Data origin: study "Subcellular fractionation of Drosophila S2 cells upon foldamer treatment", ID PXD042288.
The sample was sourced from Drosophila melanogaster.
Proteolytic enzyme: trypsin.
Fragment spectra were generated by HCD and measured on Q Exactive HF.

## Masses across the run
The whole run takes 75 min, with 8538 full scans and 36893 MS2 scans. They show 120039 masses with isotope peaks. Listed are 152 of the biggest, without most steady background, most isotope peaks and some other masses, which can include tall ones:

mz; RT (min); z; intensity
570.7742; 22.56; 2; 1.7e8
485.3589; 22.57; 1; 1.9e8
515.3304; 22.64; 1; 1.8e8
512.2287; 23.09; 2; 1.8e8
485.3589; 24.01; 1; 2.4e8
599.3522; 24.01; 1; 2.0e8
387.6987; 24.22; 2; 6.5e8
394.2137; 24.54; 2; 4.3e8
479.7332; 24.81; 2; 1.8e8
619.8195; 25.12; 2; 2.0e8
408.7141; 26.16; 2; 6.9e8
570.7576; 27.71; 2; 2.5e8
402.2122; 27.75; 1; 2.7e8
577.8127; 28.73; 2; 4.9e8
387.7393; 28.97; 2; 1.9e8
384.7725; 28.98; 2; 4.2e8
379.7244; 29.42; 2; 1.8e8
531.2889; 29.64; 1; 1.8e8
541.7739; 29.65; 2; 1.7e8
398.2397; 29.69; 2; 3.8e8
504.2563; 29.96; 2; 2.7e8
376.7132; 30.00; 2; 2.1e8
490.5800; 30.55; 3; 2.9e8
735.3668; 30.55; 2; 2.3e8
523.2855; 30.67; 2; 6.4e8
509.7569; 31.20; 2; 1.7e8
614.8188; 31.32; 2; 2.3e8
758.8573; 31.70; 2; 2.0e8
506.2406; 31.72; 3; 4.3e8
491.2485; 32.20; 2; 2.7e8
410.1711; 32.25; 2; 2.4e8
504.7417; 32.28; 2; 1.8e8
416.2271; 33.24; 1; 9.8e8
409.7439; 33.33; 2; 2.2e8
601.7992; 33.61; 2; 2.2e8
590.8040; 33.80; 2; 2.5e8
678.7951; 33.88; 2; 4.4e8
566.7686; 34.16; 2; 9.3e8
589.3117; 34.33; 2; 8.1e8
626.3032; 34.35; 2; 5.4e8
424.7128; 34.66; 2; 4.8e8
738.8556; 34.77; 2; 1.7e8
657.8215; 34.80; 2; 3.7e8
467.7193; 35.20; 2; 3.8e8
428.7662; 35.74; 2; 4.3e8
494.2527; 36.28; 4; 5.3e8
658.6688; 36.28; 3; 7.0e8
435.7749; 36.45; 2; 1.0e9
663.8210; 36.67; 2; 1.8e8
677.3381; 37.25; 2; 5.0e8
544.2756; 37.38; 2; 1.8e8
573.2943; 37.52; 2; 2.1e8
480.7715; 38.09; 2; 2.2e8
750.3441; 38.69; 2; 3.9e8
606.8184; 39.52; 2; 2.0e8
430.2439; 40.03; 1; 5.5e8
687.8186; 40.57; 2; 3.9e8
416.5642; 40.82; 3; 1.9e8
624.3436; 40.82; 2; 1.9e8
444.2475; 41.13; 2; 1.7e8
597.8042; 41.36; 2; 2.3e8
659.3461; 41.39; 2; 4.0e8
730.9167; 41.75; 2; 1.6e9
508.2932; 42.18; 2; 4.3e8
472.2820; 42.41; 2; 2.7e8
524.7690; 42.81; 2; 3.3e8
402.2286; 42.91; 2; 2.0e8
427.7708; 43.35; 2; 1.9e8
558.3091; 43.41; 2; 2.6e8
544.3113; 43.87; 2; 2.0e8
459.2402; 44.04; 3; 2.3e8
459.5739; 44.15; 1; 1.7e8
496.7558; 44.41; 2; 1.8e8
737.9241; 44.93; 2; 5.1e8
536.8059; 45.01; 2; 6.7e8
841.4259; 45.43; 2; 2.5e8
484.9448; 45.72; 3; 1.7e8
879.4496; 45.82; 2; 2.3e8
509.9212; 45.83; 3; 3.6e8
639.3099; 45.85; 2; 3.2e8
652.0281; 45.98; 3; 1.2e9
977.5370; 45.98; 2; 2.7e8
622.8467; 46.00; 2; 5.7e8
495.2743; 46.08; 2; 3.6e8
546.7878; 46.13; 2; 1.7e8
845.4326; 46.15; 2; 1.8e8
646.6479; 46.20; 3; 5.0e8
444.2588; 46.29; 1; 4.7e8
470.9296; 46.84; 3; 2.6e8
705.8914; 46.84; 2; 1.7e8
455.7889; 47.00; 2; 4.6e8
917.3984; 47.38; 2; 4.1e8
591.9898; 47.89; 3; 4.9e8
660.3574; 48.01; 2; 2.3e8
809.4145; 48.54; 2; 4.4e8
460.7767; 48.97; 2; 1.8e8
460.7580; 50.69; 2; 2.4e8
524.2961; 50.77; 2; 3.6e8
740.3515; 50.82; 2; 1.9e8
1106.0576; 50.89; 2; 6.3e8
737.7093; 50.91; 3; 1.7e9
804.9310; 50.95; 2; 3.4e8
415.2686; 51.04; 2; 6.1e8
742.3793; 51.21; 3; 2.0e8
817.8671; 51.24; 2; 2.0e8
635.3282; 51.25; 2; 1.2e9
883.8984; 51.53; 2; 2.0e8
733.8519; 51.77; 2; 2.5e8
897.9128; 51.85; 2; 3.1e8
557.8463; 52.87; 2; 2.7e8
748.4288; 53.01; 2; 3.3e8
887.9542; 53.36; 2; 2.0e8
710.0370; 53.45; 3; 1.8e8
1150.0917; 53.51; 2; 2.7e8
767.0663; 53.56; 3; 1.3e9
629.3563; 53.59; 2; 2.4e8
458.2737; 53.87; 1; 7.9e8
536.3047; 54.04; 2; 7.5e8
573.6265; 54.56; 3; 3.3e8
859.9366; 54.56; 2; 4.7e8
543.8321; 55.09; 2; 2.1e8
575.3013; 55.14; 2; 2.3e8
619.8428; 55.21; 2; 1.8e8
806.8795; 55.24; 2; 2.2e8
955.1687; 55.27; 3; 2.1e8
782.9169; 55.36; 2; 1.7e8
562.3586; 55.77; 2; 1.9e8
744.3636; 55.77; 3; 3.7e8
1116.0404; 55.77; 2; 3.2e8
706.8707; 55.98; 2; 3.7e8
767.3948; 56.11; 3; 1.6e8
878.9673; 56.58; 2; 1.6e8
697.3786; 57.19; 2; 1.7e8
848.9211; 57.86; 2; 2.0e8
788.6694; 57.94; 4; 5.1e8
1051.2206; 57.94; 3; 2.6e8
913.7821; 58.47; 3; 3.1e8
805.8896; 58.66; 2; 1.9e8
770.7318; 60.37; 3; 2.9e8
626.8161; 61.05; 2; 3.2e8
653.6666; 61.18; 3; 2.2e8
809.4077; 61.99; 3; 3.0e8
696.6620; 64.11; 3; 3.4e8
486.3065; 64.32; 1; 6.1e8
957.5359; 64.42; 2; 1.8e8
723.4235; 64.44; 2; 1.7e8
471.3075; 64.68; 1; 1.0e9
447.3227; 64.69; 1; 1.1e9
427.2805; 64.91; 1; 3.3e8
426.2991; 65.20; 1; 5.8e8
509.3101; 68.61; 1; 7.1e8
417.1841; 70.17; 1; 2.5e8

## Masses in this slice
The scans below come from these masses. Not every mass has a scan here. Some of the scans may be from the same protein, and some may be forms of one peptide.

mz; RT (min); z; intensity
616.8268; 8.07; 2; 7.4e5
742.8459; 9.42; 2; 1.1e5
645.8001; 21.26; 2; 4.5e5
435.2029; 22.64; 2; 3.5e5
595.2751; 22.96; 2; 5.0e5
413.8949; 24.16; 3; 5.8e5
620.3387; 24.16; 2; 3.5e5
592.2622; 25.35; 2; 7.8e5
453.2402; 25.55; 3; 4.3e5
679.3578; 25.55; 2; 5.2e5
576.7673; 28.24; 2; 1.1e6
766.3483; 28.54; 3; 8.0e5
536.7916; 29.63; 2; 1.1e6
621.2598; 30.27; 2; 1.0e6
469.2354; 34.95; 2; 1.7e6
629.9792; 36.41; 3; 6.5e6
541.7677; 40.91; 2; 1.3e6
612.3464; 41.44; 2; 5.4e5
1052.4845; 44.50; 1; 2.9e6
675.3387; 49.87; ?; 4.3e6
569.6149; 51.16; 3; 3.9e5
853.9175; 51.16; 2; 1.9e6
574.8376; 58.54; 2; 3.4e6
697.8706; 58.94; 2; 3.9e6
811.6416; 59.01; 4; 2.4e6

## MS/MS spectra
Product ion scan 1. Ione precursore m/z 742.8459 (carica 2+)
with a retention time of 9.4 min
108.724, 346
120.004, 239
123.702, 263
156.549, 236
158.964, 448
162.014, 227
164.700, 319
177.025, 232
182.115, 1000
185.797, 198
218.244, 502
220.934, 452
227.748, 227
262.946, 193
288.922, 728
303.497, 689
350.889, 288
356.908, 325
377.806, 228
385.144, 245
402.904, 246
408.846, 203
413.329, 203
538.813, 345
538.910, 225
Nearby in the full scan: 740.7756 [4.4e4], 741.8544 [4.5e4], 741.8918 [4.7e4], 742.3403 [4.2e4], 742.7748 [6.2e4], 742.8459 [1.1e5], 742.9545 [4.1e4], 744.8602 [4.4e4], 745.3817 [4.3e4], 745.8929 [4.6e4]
Assignments: none
Interpretation: unassigned

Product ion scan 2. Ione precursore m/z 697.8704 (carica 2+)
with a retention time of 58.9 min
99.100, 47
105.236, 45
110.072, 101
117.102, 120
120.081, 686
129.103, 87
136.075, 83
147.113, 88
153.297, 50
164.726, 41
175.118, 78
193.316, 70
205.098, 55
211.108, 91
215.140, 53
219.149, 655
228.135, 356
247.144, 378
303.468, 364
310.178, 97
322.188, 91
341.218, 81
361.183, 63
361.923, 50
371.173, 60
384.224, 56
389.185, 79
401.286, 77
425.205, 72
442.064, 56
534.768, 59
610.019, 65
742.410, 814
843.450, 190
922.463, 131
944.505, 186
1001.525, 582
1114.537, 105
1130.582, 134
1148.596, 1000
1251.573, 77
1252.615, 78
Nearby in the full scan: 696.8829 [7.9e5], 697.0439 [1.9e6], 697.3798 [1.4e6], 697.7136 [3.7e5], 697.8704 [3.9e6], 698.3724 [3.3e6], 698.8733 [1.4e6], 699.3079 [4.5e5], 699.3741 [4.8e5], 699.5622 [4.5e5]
Assignments: none
Interpretation: no peptide assigned

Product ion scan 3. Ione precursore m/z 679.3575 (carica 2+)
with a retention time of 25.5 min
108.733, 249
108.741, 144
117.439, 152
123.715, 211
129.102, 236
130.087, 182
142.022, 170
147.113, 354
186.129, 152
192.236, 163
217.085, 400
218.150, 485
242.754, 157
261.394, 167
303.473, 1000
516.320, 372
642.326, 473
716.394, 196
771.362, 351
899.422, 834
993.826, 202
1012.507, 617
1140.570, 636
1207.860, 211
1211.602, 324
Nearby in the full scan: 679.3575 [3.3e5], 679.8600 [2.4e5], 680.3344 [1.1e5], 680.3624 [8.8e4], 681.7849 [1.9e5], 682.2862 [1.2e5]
Assignments:
129.102,y1-H2O
130.087,y1-NH3
147.113,y1
218.150,y2
642.326,b5
716.394,y6
771.362,b6
899.422,b7
1012.507,b8
1140.570,b9
1211.602,b10
Interpretation: LREQDEQLQAK
Conf.: 99%
Lower-ranked matches: n/a
Source protein: LD23155p (Rbpn-5, Q9W2M0)

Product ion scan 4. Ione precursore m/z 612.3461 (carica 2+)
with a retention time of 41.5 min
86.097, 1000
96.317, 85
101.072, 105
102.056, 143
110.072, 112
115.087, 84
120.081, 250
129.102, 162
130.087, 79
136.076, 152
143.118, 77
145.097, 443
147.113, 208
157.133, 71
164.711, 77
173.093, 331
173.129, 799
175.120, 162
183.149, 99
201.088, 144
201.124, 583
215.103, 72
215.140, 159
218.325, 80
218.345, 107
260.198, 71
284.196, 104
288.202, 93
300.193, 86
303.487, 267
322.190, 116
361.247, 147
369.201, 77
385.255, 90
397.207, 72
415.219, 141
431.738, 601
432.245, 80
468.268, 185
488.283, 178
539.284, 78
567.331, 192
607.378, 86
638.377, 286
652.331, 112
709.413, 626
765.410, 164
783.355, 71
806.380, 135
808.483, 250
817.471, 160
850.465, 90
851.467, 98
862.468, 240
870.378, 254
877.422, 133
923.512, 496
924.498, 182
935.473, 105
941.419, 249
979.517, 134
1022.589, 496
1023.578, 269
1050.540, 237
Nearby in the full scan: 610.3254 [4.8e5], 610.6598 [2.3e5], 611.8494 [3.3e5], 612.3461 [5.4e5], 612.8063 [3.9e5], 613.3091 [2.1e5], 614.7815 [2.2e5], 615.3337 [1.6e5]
Assignments:
110.072,Imm-H
173.129,a2
175.120,y1
201.124,b2
300.193,b3
369.201,y3
397.207,b4-H2O
415.219,b4
468.268,y4
567.331,y5
638.377,y6
709.413,y7
808.483,y8
923.512,y9
1022.589,y10
Interpretation: TVVDVAAVVGHR isolated at M+1
Conf.: 90%
Lower-ranked matches: n/a
Source protein: RE41712p (Dmel\CG5292, Q9VEM0)

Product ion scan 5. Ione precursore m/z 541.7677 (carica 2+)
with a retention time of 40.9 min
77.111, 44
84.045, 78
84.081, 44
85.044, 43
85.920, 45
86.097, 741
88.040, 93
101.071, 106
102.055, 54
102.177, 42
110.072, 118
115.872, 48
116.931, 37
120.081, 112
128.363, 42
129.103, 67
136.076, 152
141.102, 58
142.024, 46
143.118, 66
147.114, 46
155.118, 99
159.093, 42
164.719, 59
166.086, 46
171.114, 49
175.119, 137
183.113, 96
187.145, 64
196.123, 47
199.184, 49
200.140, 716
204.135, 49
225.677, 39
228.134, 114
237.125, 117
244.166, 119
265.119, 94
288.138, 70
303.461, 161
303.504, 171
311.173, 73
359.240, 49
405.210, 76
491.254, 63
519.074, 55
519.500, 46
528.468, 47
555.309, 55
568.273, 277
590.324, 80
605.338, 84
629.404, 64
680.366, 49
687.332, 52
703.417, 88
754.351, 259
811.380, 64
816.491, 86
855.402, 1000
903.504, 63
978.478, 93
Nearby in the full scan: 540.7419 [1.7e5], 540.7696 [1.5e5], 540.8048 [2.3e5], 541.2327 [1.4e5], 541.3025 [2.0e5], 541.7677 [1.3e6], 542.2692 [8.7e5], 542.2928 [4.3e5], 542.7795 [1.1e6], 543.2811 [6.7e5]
Assignments:
84.045,Imm-E-H2O
86.097,Imm-L/I
102.055,Imm-E
136.076,Imm-Y
159.093,Imm-W
175.119,y1
200.140,a2
228.134,b2
237.125,internal-YT-CO
265.119,internal-YT
311.173,b3-H2O
405.210,y3
568.273,y4
754.351,y5
855.402,y6
Interpretation: NITWYTER
Conf.: 99%
Lower-ranked matches: n/a
Source protein: Dymeclin (CG8230, Q7KNA0)

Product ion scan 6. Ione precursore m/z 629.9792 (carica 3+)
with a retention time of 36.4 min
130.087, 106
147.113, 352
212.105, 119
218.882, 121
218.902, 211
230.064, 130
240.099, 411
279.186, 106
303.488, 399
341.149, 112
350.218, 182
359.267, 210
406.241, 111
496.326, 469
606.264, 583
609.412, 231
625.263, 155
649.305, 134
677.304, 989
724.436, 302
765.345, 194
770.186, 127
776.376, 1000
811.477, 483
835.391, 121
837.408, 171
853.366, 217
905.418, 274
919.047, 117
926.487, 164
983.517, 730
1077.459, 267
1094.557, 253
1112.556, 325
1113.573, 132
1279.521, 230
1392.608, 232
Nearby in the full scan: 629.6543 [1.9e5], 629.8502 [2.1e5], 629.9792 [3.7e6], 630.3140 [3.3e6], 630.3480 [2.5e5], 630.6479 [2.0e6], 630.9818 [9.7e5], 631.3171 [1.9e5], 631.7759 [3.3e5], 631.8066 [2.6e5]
Assignments: none
Interpretation: unknown

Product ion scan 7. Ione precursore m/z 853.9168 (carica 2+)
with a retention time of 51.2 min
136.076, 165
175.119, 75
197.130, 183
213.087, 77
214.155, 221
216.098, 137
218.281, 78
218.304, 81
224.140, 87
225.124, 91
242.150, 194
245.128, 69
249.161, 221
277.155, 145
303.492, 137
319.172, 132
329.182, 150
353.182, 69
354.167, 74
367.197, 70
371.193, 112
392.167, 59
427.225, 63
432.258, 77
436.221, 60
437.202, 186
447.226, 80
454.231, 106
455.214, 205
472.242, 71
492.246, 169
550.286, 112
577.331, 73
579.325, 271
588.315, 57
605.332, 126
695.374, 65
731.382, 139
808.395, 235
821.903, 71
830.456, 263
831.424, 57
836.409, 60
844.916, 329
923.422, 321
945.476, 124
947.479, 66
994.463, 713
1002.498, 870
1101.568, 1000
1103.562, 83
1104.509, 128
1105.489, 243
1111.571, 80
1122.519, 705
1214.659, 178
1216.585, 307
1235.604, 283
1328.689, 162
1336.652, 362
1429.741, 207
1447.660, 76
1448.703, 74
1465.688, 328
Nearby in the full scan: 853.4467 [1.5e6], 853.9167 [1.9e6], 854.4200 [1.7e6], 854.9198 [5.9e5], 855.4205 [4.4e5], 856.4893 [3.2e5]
Assignments:
175.119,y1
214.155,a2
224.140,b2-H2O
225.124,b2-NH3
242.150,b2
319.172,y3
353.182,b3-H2O
354.167,b3-NH3
371.193,b3
432.258,y4
454.231,b4-H2O
455.214,b4-NH3
472.242,b4
579.325,y5
695.374,b6-H2O
808.395,y7
844.916,precursor-H2O²⁺
923.422,y8
994.463,y9
1104.509,y10-H2O
1105.489,y10-NH3
1122.519,y10
1235.604,y11
1336.652,y12
1465.688,y13
Interpretation: QLETLQADNDFLSGR
Conf.: 90%
Lower-ranked matches: n/a
Source protein: LD23155p (Rbpn-5, Q9W2M0)

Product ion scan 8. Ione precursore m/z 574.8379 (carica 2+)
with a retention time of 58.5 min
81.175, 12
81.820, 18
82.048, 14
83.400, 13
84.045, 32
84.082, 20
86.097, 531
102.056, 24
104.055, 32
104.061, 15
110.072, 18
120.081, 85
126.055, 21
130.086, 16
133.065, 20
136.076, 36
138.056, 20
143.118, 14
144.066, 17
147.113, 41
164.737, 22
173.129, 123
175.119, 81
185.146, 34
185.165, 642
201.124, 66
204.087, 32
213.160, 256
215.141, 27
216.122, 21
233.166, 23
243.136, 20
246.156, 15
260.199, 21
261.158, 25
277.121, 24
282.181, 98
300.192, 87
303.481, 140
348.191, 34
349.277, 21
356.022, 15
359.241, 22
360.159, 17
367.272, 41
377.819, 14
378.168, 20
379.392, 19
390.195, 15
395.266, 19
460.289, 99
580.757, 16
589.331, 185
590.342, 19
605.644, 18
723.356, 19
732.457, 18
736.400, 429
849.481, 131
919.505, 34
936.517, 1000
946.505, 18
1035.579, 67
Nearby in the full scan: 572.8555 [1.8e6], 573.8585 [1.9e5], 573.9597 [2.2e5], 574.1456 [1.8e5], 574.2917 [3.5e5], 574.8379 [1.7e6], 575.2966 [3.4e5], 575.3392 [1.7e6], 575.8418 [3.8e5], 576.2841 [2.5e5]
Assignments:
84.045,Imm-E-H2O
86.097,Imm-L/I
102.056,Imm-E
120.081,Imm-F
173.129,internal-SL-CO
175.119,y1
185.165,a2
201.124,internal-SL
213.160,b2
215.141,internal-TL
233.166,internal-LF-CO
246.156,y2
261.158,internal-LF
277.121,internal-FE
282.181,b3-H2O
300.192,b3
348.191,internal-SLF
359.241,y3
378.168,internal-FET
395.266,b4-H2O
460.289,y4
589.331,y5
736.400,y6
849.481,y7
936.517,y8
1035.579,y9
Interpretation: LVSLFETLAR
Conf.: 99%
Lower-ranked matches: n/a
Source protein: Dymeclin (CG8230, Q7KNA0)

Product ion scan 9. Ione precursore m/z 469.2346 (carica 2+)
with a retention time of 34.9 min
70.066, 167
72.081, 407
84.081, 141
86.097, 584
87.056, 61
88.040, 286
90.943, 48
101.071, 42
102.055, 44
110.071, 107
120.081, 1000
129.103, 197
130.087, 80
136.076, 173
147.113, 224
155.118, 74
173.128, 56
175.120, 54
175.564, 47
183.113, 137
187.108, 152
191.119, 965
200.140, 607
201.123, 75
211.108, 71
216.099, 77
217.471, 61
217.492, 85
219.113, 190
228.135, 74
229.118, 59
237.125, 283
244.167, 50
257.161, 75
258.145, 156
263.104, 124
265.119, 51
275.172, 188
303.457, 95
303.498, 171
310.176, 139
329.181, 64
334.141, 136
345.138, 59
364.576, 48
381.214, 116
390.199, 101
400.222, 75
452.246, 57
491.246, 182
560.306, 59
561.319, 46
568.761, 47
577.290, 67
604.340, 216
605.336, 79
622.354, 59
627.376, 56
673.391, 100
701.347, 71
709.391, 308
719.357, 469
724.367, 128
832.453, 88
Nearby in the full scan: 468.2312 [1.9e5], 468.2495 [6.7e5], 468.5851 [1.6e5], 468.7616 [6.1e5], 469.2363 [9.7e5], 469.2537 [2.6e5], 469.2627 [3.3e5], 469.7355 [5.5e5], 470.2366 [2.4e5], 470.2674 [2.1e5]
Assignments:
84.081,Imm-K-NH3
86.097,Imm-L/I
88.040,Imm-D
101.071,Imm-Q
120.081,Imm-F
129.103,y1-H2O
130.087,y1-NH3
147.113,y1
191.119,a2
201.123,internal-DL-CO
219.113,b2
229.118,internal-DL
237.125,y4-H2O²⁺
257.161,y2-H2O
258.145,y2-NH3
263.104,internal-FD
275.172,y2
334.141,b3
390.199,y3
491.246,y4
701.347,y6-H2O
719.357,y6
Interpretation: AFDLTDQK
Conf.: 99%
Lower-ranked matches: n/a
Source protein: Copper homeostasis protein cutC homolog (CG6136, Q9VF71)

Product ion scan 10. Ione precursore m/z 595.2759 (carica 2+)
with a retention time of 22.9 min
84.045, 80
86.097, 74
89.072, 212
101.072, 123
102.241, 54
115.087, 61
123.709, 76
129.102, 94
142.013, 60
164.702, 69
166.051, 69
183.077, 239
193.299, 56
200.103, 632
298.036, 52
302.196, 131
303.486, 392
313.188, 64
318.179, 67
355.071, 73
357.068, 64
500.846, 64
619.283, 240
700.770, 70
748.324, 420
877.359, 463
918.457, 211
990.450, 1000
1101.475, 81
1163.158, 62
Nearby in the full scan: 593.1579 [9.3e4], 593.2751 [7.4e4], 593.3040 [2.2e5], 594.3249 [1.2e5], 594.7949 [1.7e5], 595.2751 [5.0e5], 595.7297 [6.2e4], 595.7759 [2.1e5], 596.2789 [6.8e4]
Assignments:
84.045,Imm-E-H2O
86.097,Imm-L/I
101.072,Imm-Q
183.077,b2-NH3
200.103,b2
313.188,b3
619.283,y5
748.324,y6
877.359,y7
990.450,y8
1101.475,y9-NH3
Interpretation: AQLEESNNER
Conf.: 90%
Lower-ranked matches: n/a
Source protein: LD23155p (Rbpn-5, Q9W2M0)

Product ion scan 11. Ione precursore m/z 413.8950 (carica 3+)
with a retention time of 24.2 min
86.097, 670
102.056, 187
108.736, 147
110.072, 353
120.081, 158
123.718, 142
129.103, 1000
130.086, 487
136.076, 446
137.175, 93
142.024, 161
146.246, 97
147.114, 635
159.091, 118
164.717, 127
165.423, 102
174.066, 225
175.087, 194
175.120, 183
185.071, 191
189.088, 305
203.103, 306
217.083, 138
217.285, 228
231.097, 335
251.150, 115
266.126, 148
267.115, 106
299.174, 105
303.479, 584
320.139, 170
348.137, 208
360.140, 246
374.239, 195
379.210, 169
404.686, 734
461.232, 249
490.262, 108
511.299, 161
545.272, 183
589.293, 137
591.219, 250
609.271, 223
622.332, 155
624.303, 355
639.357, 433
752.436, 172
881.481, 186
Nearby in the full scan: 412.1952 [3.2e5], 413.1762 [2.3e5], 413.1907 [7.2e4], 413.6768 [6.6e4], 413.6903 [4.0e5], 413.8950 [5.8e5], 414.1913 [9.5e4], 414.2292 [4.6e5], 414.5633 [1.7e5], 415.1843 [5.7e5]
Assignments:
86.097,Imm-L/I
102.056,Imm-E
110.072,Imm-H
129.103,y1-H2O
130.086,y1-NH3
147.114,y1
266.126,internal-GAH
360.140,internal-TEE
374.239,y3
379.210,internal-LGAH
490.262,b9²⁺
511.299,y4
622.332,y6-NH3
639.357,y6
752.436,y7
881.481,y8
Interpretation: KTEELGAHINK
Conf.: 99%
Lower-ranked matches: n/a
Source protein: LD23155p (Rbpn-5, Q9W2M0)

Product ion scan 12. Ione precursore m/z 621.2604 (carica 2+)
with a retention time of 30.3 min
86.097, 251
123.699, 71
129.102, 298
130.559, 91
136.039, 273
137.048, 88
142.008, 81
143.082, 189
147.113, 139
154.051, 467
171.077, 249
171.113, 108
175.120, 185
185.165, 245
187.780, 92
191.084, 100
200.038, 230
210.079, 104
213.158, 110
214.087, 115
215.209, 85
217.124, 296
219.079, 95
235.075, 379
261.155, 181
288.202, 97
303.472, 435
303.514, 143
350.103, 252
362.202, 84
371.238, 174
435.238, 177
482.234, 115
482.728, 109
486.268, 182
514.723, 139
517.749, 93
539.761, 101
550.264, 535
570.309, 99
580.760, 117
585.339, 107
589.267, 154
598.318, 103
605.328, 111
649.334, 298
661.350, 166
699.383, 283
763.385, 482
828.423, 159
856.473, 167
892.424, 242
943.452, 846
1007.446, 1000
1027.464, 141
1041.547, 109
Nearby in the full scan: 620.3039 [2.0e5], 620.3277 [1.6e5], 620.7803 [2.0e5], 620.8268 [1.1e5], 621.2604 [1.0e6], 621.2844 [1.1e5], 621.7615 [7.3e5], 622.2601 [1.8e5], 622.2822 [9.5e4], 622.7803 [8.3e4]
Assignments:
86.097,Imm-L/I
171.077,b2-CH4SO
175.120,y1
235.075,b2
288.202,y2
350.103,b3
371.238,y3-CH4SO
435.238,y3
486.268,y4-CH4SO
550.264,y4
585.339,y5-CH4SO
649.334,y5
699.383,y6-CH4SO
763.385,y6
828.423,y7-CH4SO
892.424,y7
943.452,y8-CH4SO
1007.446,y8
Interpretation: SM[Oxidation]DENVDM[Oxidation]LR
Conf.: 99%
Lower-ranked matches: n/a
Source protein: Copper homeostasis protein cutC homolog (CG6136, Q9VF71)

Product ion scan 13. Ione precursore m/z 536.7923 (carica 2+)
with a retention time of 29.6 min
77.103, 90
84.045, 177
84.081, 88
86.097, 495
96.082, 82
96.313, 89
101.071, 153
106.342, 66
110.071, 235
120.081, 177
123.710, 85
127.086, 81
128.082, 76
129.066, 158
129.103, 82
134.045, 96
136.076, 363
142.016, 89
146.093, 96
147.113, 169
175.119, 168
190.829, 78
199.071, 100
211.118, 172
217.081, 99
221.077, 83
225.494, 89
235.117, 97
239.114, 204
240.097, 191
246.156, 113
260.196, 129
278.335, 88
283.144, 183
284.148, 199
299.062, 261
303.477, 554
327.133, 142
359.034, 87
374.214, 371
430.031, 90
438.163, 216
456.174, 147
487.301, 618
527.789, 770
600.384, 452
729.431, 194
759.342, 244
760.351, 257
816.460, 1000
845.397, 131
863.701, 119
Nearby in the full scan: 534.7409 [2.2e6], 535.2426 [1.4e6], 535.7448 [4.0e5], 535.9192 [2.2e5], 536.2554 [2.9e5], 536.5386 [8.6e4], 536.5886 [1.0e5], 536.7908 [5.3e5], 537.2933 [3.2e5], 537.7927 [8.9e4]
Assignments:
84.045,Imm-E-H2O
86.097,Imm-L/I
101.071,a1
175.119,y1
199.071,internal-SE-H2O
217.081,internal-SE
239.114,b2-H2O
240.097,b2-NH3
246.156,y2
327.133,b3-NH3
374.214,y3
456.174,b4-NH3
487.301,y4
527.789,precursor-H2O²⁺
600.384,y5
729.431,y6
816.460,y7
Interpretation: QQSELIQAR
Conf.: 99%
Lower-ranked matches: n/a
Source protein: LD23155p (Rbpn-5, Q9W2M0)

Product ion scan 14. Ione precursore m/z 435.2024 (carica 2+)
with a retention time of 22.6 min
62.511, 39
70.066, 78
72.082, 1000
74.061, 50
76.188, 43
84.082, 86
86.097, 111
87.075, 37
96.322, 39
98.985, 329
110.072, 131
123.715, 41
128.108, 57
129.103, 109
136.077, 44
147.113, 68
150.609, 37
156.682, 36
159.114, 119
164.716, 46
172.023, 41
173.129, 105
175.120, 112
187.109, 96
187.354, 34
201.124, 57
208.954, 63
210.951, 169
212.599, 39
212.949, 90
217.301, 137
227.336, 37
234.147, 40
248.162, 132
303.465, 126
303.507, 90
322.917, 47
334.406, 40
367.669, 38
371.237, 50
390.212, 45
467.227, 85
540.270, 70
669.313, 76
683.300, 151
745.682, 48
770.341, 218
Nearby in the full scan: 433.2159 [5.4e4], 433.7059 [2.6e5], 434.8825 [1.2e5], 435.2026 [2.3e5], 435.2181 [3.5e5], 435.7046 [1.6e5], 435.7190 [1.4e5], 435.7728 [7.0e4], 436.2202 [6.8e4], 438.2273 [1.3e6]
Assignments:
72.082,Imm-V
136.077,Imm-Y
159.114,a2
175.120,y1
187.109,b2
467.227,y3
683.300,y5
770.341,y6
Interpretation: VSSEYER
Conf.: 95%
Lower-ranked matches: n/a
Source protein: LD23155p (Rbpn-5, Q9W2M0)

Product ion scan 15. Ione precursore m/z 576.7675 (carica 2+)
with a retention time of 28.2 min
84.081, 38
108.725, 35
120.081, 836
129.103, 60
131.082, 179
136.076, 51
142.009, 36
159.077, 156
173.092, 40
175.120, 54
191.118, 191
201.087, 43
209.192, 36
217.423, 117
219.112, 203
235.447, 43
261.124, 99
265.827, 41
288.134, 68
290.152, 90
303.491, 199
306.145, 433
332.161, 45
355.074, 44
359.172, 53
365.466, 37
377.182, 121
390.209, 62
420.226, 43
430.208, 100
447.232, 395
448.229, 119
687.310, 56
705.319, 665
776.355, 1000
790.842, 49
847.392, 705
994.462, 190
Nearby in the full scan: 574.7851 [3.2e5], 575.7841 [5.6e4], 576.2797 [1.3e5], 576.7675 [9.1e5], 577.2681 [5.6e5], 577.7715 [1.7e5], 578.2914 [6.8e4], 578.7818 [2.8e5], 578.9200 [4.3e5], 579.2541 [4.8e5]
Assignments:
120.081,Imm-F
131.082,a2
159.077,b2
173.092,internal-AE-CO
175.120,y1
191.118,internal-AF-CO
201.087,internal-AE
219.112,internal-AF
288.134,b3-H2O
290.152,internal-AFA
306.145,b3
359.172,b4-H2O
377.182,b4
390.209,y4
430.208,b5-H2O
447.232,y5
687.310,y7-H2O
705.319,y7
776.355,y8
847.392,y9
994.462,y10
Interpretation: SAFAAEEGGASR
Conf.: 99%
Lower-ranked matches: n/a
Source protein: Copper homeostasis protein cutC homolog (CG6136, Q9VF71)

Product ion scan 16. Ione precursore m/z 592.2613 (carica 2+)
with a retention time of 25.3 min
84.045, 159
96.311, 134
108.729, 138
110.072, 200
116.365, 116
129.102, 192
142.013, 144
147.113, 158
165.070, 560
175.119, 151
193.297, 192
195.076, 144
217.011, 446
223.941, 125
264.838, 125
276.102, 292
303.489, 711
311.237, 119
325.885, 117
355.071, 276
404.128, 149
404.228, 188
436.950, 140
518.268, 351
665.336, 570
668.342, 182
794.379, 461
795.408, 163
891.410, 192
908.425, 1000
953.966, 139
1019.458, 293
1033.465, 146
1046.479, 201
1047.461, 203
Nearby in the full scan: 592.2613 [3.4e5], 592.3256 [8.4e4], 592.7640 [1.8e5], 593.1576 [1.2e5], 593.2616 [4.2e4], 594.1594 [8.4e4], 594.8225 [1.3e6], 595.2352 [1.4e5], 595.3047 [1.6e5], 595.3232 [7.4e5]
Assignments:
84.045,Imm-E-H2O
175.119,y1
276.102,b2
404.228,y3
518.268,y4
665.336,y5
794.379,y6
908.425,y7
1019.458,y8-NH3
Interpretation: M[Oxidation]QNEFNTQR
Conf.: 99%
Lower-ranked matches: n/a
Source protein: LD23155p (Rbpn-5, Q9W2M0)

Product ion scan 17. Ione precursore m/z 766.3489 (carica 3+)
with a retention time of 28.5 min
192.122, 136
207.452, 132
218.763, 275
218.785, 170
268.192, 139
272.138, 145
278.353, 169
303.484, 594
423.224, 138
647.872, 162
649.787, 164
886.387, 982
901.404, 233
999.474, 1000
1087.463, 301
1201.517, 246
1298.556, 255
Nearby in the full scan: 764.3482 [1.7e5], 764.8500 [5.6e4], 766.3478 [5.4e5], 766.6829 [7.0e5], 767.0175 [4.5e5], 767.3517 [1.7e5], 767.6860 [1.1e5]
Assignments:
649.787,y12²⁺
886.387,b8
901.404,y8
999.474,b9
1087.463,y10
1201.517,y11
1298.556,y12
Interpretation: SEAREPTDLPNGEDDATSQHK
Conf.: 90%
Lower-ranked matches: n/a
Source protein: LD23155p (Rbpn-5, Q9W2M0)

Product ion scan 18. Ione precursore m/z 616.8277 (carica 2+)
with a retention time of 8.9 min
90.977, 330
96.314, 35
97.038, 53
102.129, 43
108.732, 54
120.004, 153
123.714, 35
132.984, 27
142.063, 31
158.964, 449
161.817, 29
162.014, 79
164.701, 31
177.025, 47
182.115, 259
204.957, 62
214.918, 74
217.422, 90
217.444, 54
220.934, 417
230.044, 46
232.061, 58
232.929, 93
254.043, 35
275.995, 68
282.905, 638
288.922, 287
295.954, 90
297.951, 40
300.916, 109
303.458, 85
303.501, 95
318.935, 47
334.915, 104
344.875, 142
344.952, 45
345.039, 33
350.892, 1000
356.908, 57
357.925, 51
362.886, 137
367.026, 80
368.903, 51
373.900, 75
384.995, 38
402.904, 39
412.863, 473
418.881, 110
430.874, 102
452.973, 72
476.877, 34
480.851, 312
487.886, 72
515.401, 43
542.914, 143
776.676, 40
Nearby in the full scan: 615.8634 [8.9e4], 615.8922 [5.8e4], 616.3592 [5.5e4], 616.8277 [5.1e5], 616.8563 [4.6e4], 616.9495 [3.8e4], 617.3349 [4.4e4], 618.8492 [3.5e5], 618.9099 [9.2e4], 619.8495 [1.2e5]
Assignments: none
Interpretation: none found

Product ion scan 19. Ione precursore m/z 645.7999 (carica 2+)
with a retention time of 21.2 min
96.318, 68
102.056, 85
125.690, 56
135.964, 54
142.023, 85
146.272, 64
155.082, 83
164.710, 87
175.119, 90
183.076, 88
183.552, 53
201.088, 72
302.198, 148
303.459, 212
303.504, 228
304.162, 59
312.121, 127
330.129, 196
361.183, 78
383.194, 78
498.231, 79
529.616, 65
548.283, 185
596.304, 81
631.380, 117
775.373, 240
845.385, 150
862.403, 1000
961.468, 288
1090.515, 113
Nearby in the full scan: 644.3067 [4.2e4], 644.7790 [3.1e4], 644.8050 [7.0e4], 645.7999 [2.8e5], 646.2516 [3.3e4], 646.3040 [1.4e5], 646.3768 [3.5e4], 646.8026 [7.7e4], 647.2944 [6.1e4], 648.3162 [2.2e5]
Assignments:
102.056,a1
175.119,y1
183.076,b2-H2O
201.088,b2
304.162,y2
312.121,b3-H2O
330.129,b3
775.373,y6
845.385,y7-NH3
862.403,y7
961.468,y8
1090.515,y9
Interpretation: EAEVSQSQQER
Conf.: 99%
Lower-ranked matches: n/a
Source protein: LD23155p (Rbpn-5, Q9W2M0)

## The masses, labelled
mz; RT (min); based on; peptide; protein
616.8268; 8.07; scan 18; unknown; -
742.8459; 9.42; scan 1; unknown; -
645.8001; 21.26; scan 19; EAEVSQSQQER; Rbpn-5
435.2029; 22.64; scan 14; VSSEYER; Rbpn-5
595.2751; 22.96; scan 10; AQLEESNNER; Rbpn-5
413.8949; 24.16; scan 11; KTEELGAHINK; Rbpn-5
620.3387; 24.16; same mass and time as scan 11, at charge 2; KTEELGAHINK; Rbpn-5
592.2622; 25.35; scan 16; M[Oxidation]QNEFNTQR; Rbpn-5
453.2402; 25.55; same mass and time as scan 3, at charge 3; LREQDEQLQAK; Rbpn-5
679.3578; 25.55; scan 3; LREQDEQLQAK; Rbpn-5
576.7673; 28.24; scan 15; SAFAAEEGGASR; CG6136
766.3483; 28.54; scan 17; SEAREPTDLPNGEDDATSQHK; Rbpn-5
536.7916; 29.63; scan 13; QQSELIQAR; Rbpn-5
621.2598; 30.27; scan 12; SM[Oxidation]DENVDM[Oxidation]LR; CG6136
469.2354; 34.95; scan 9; AFDLTDQK; CG6136
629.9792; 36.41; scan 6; unknown; -
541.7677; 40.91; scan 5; NITWYTER; CG8230
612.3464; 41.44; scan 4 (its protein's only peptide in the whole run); TVVDVAAVVGHR isolated at M+1; RE41712p (Q9VEM0) (rests on one peptide)
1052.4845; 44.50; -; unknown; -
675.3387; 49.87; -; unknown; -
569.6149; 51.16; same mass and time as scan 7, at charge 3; QLETLQADNDFLSGR; Rbpn-5
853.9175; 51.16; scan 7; QLETLQADNDFLSGR; Rbpn-5
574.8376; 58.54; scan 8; LVSLFETLAR; CG8230
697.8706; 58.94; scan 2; unknown; -
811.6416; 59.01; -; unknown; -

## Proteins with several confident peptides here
- Scans 3, 7, 10, 11, 13, 14, 16, 17 and 19: 9 peptides of LD23155p (Rbpn-5, Q9W2M0). These scans cover residues 8-28, 39-47, 58-68, 225-235, 265-275, 364-378, 407-422 and 437-446 of its 647 residues.
- Scans 5 and 8: 2 peptides of Dymeclin (CG8230, Q7KNA0). These scans cover residues 447-454 and 511-520 of its 699 residues.
- Scans 9, 12 and 15: 3 peptides of Copper homeostasis protein cutC homolog (CG6136, Q9VF71). These scans cover residues 21-32 and 132-149 of its 263 residues.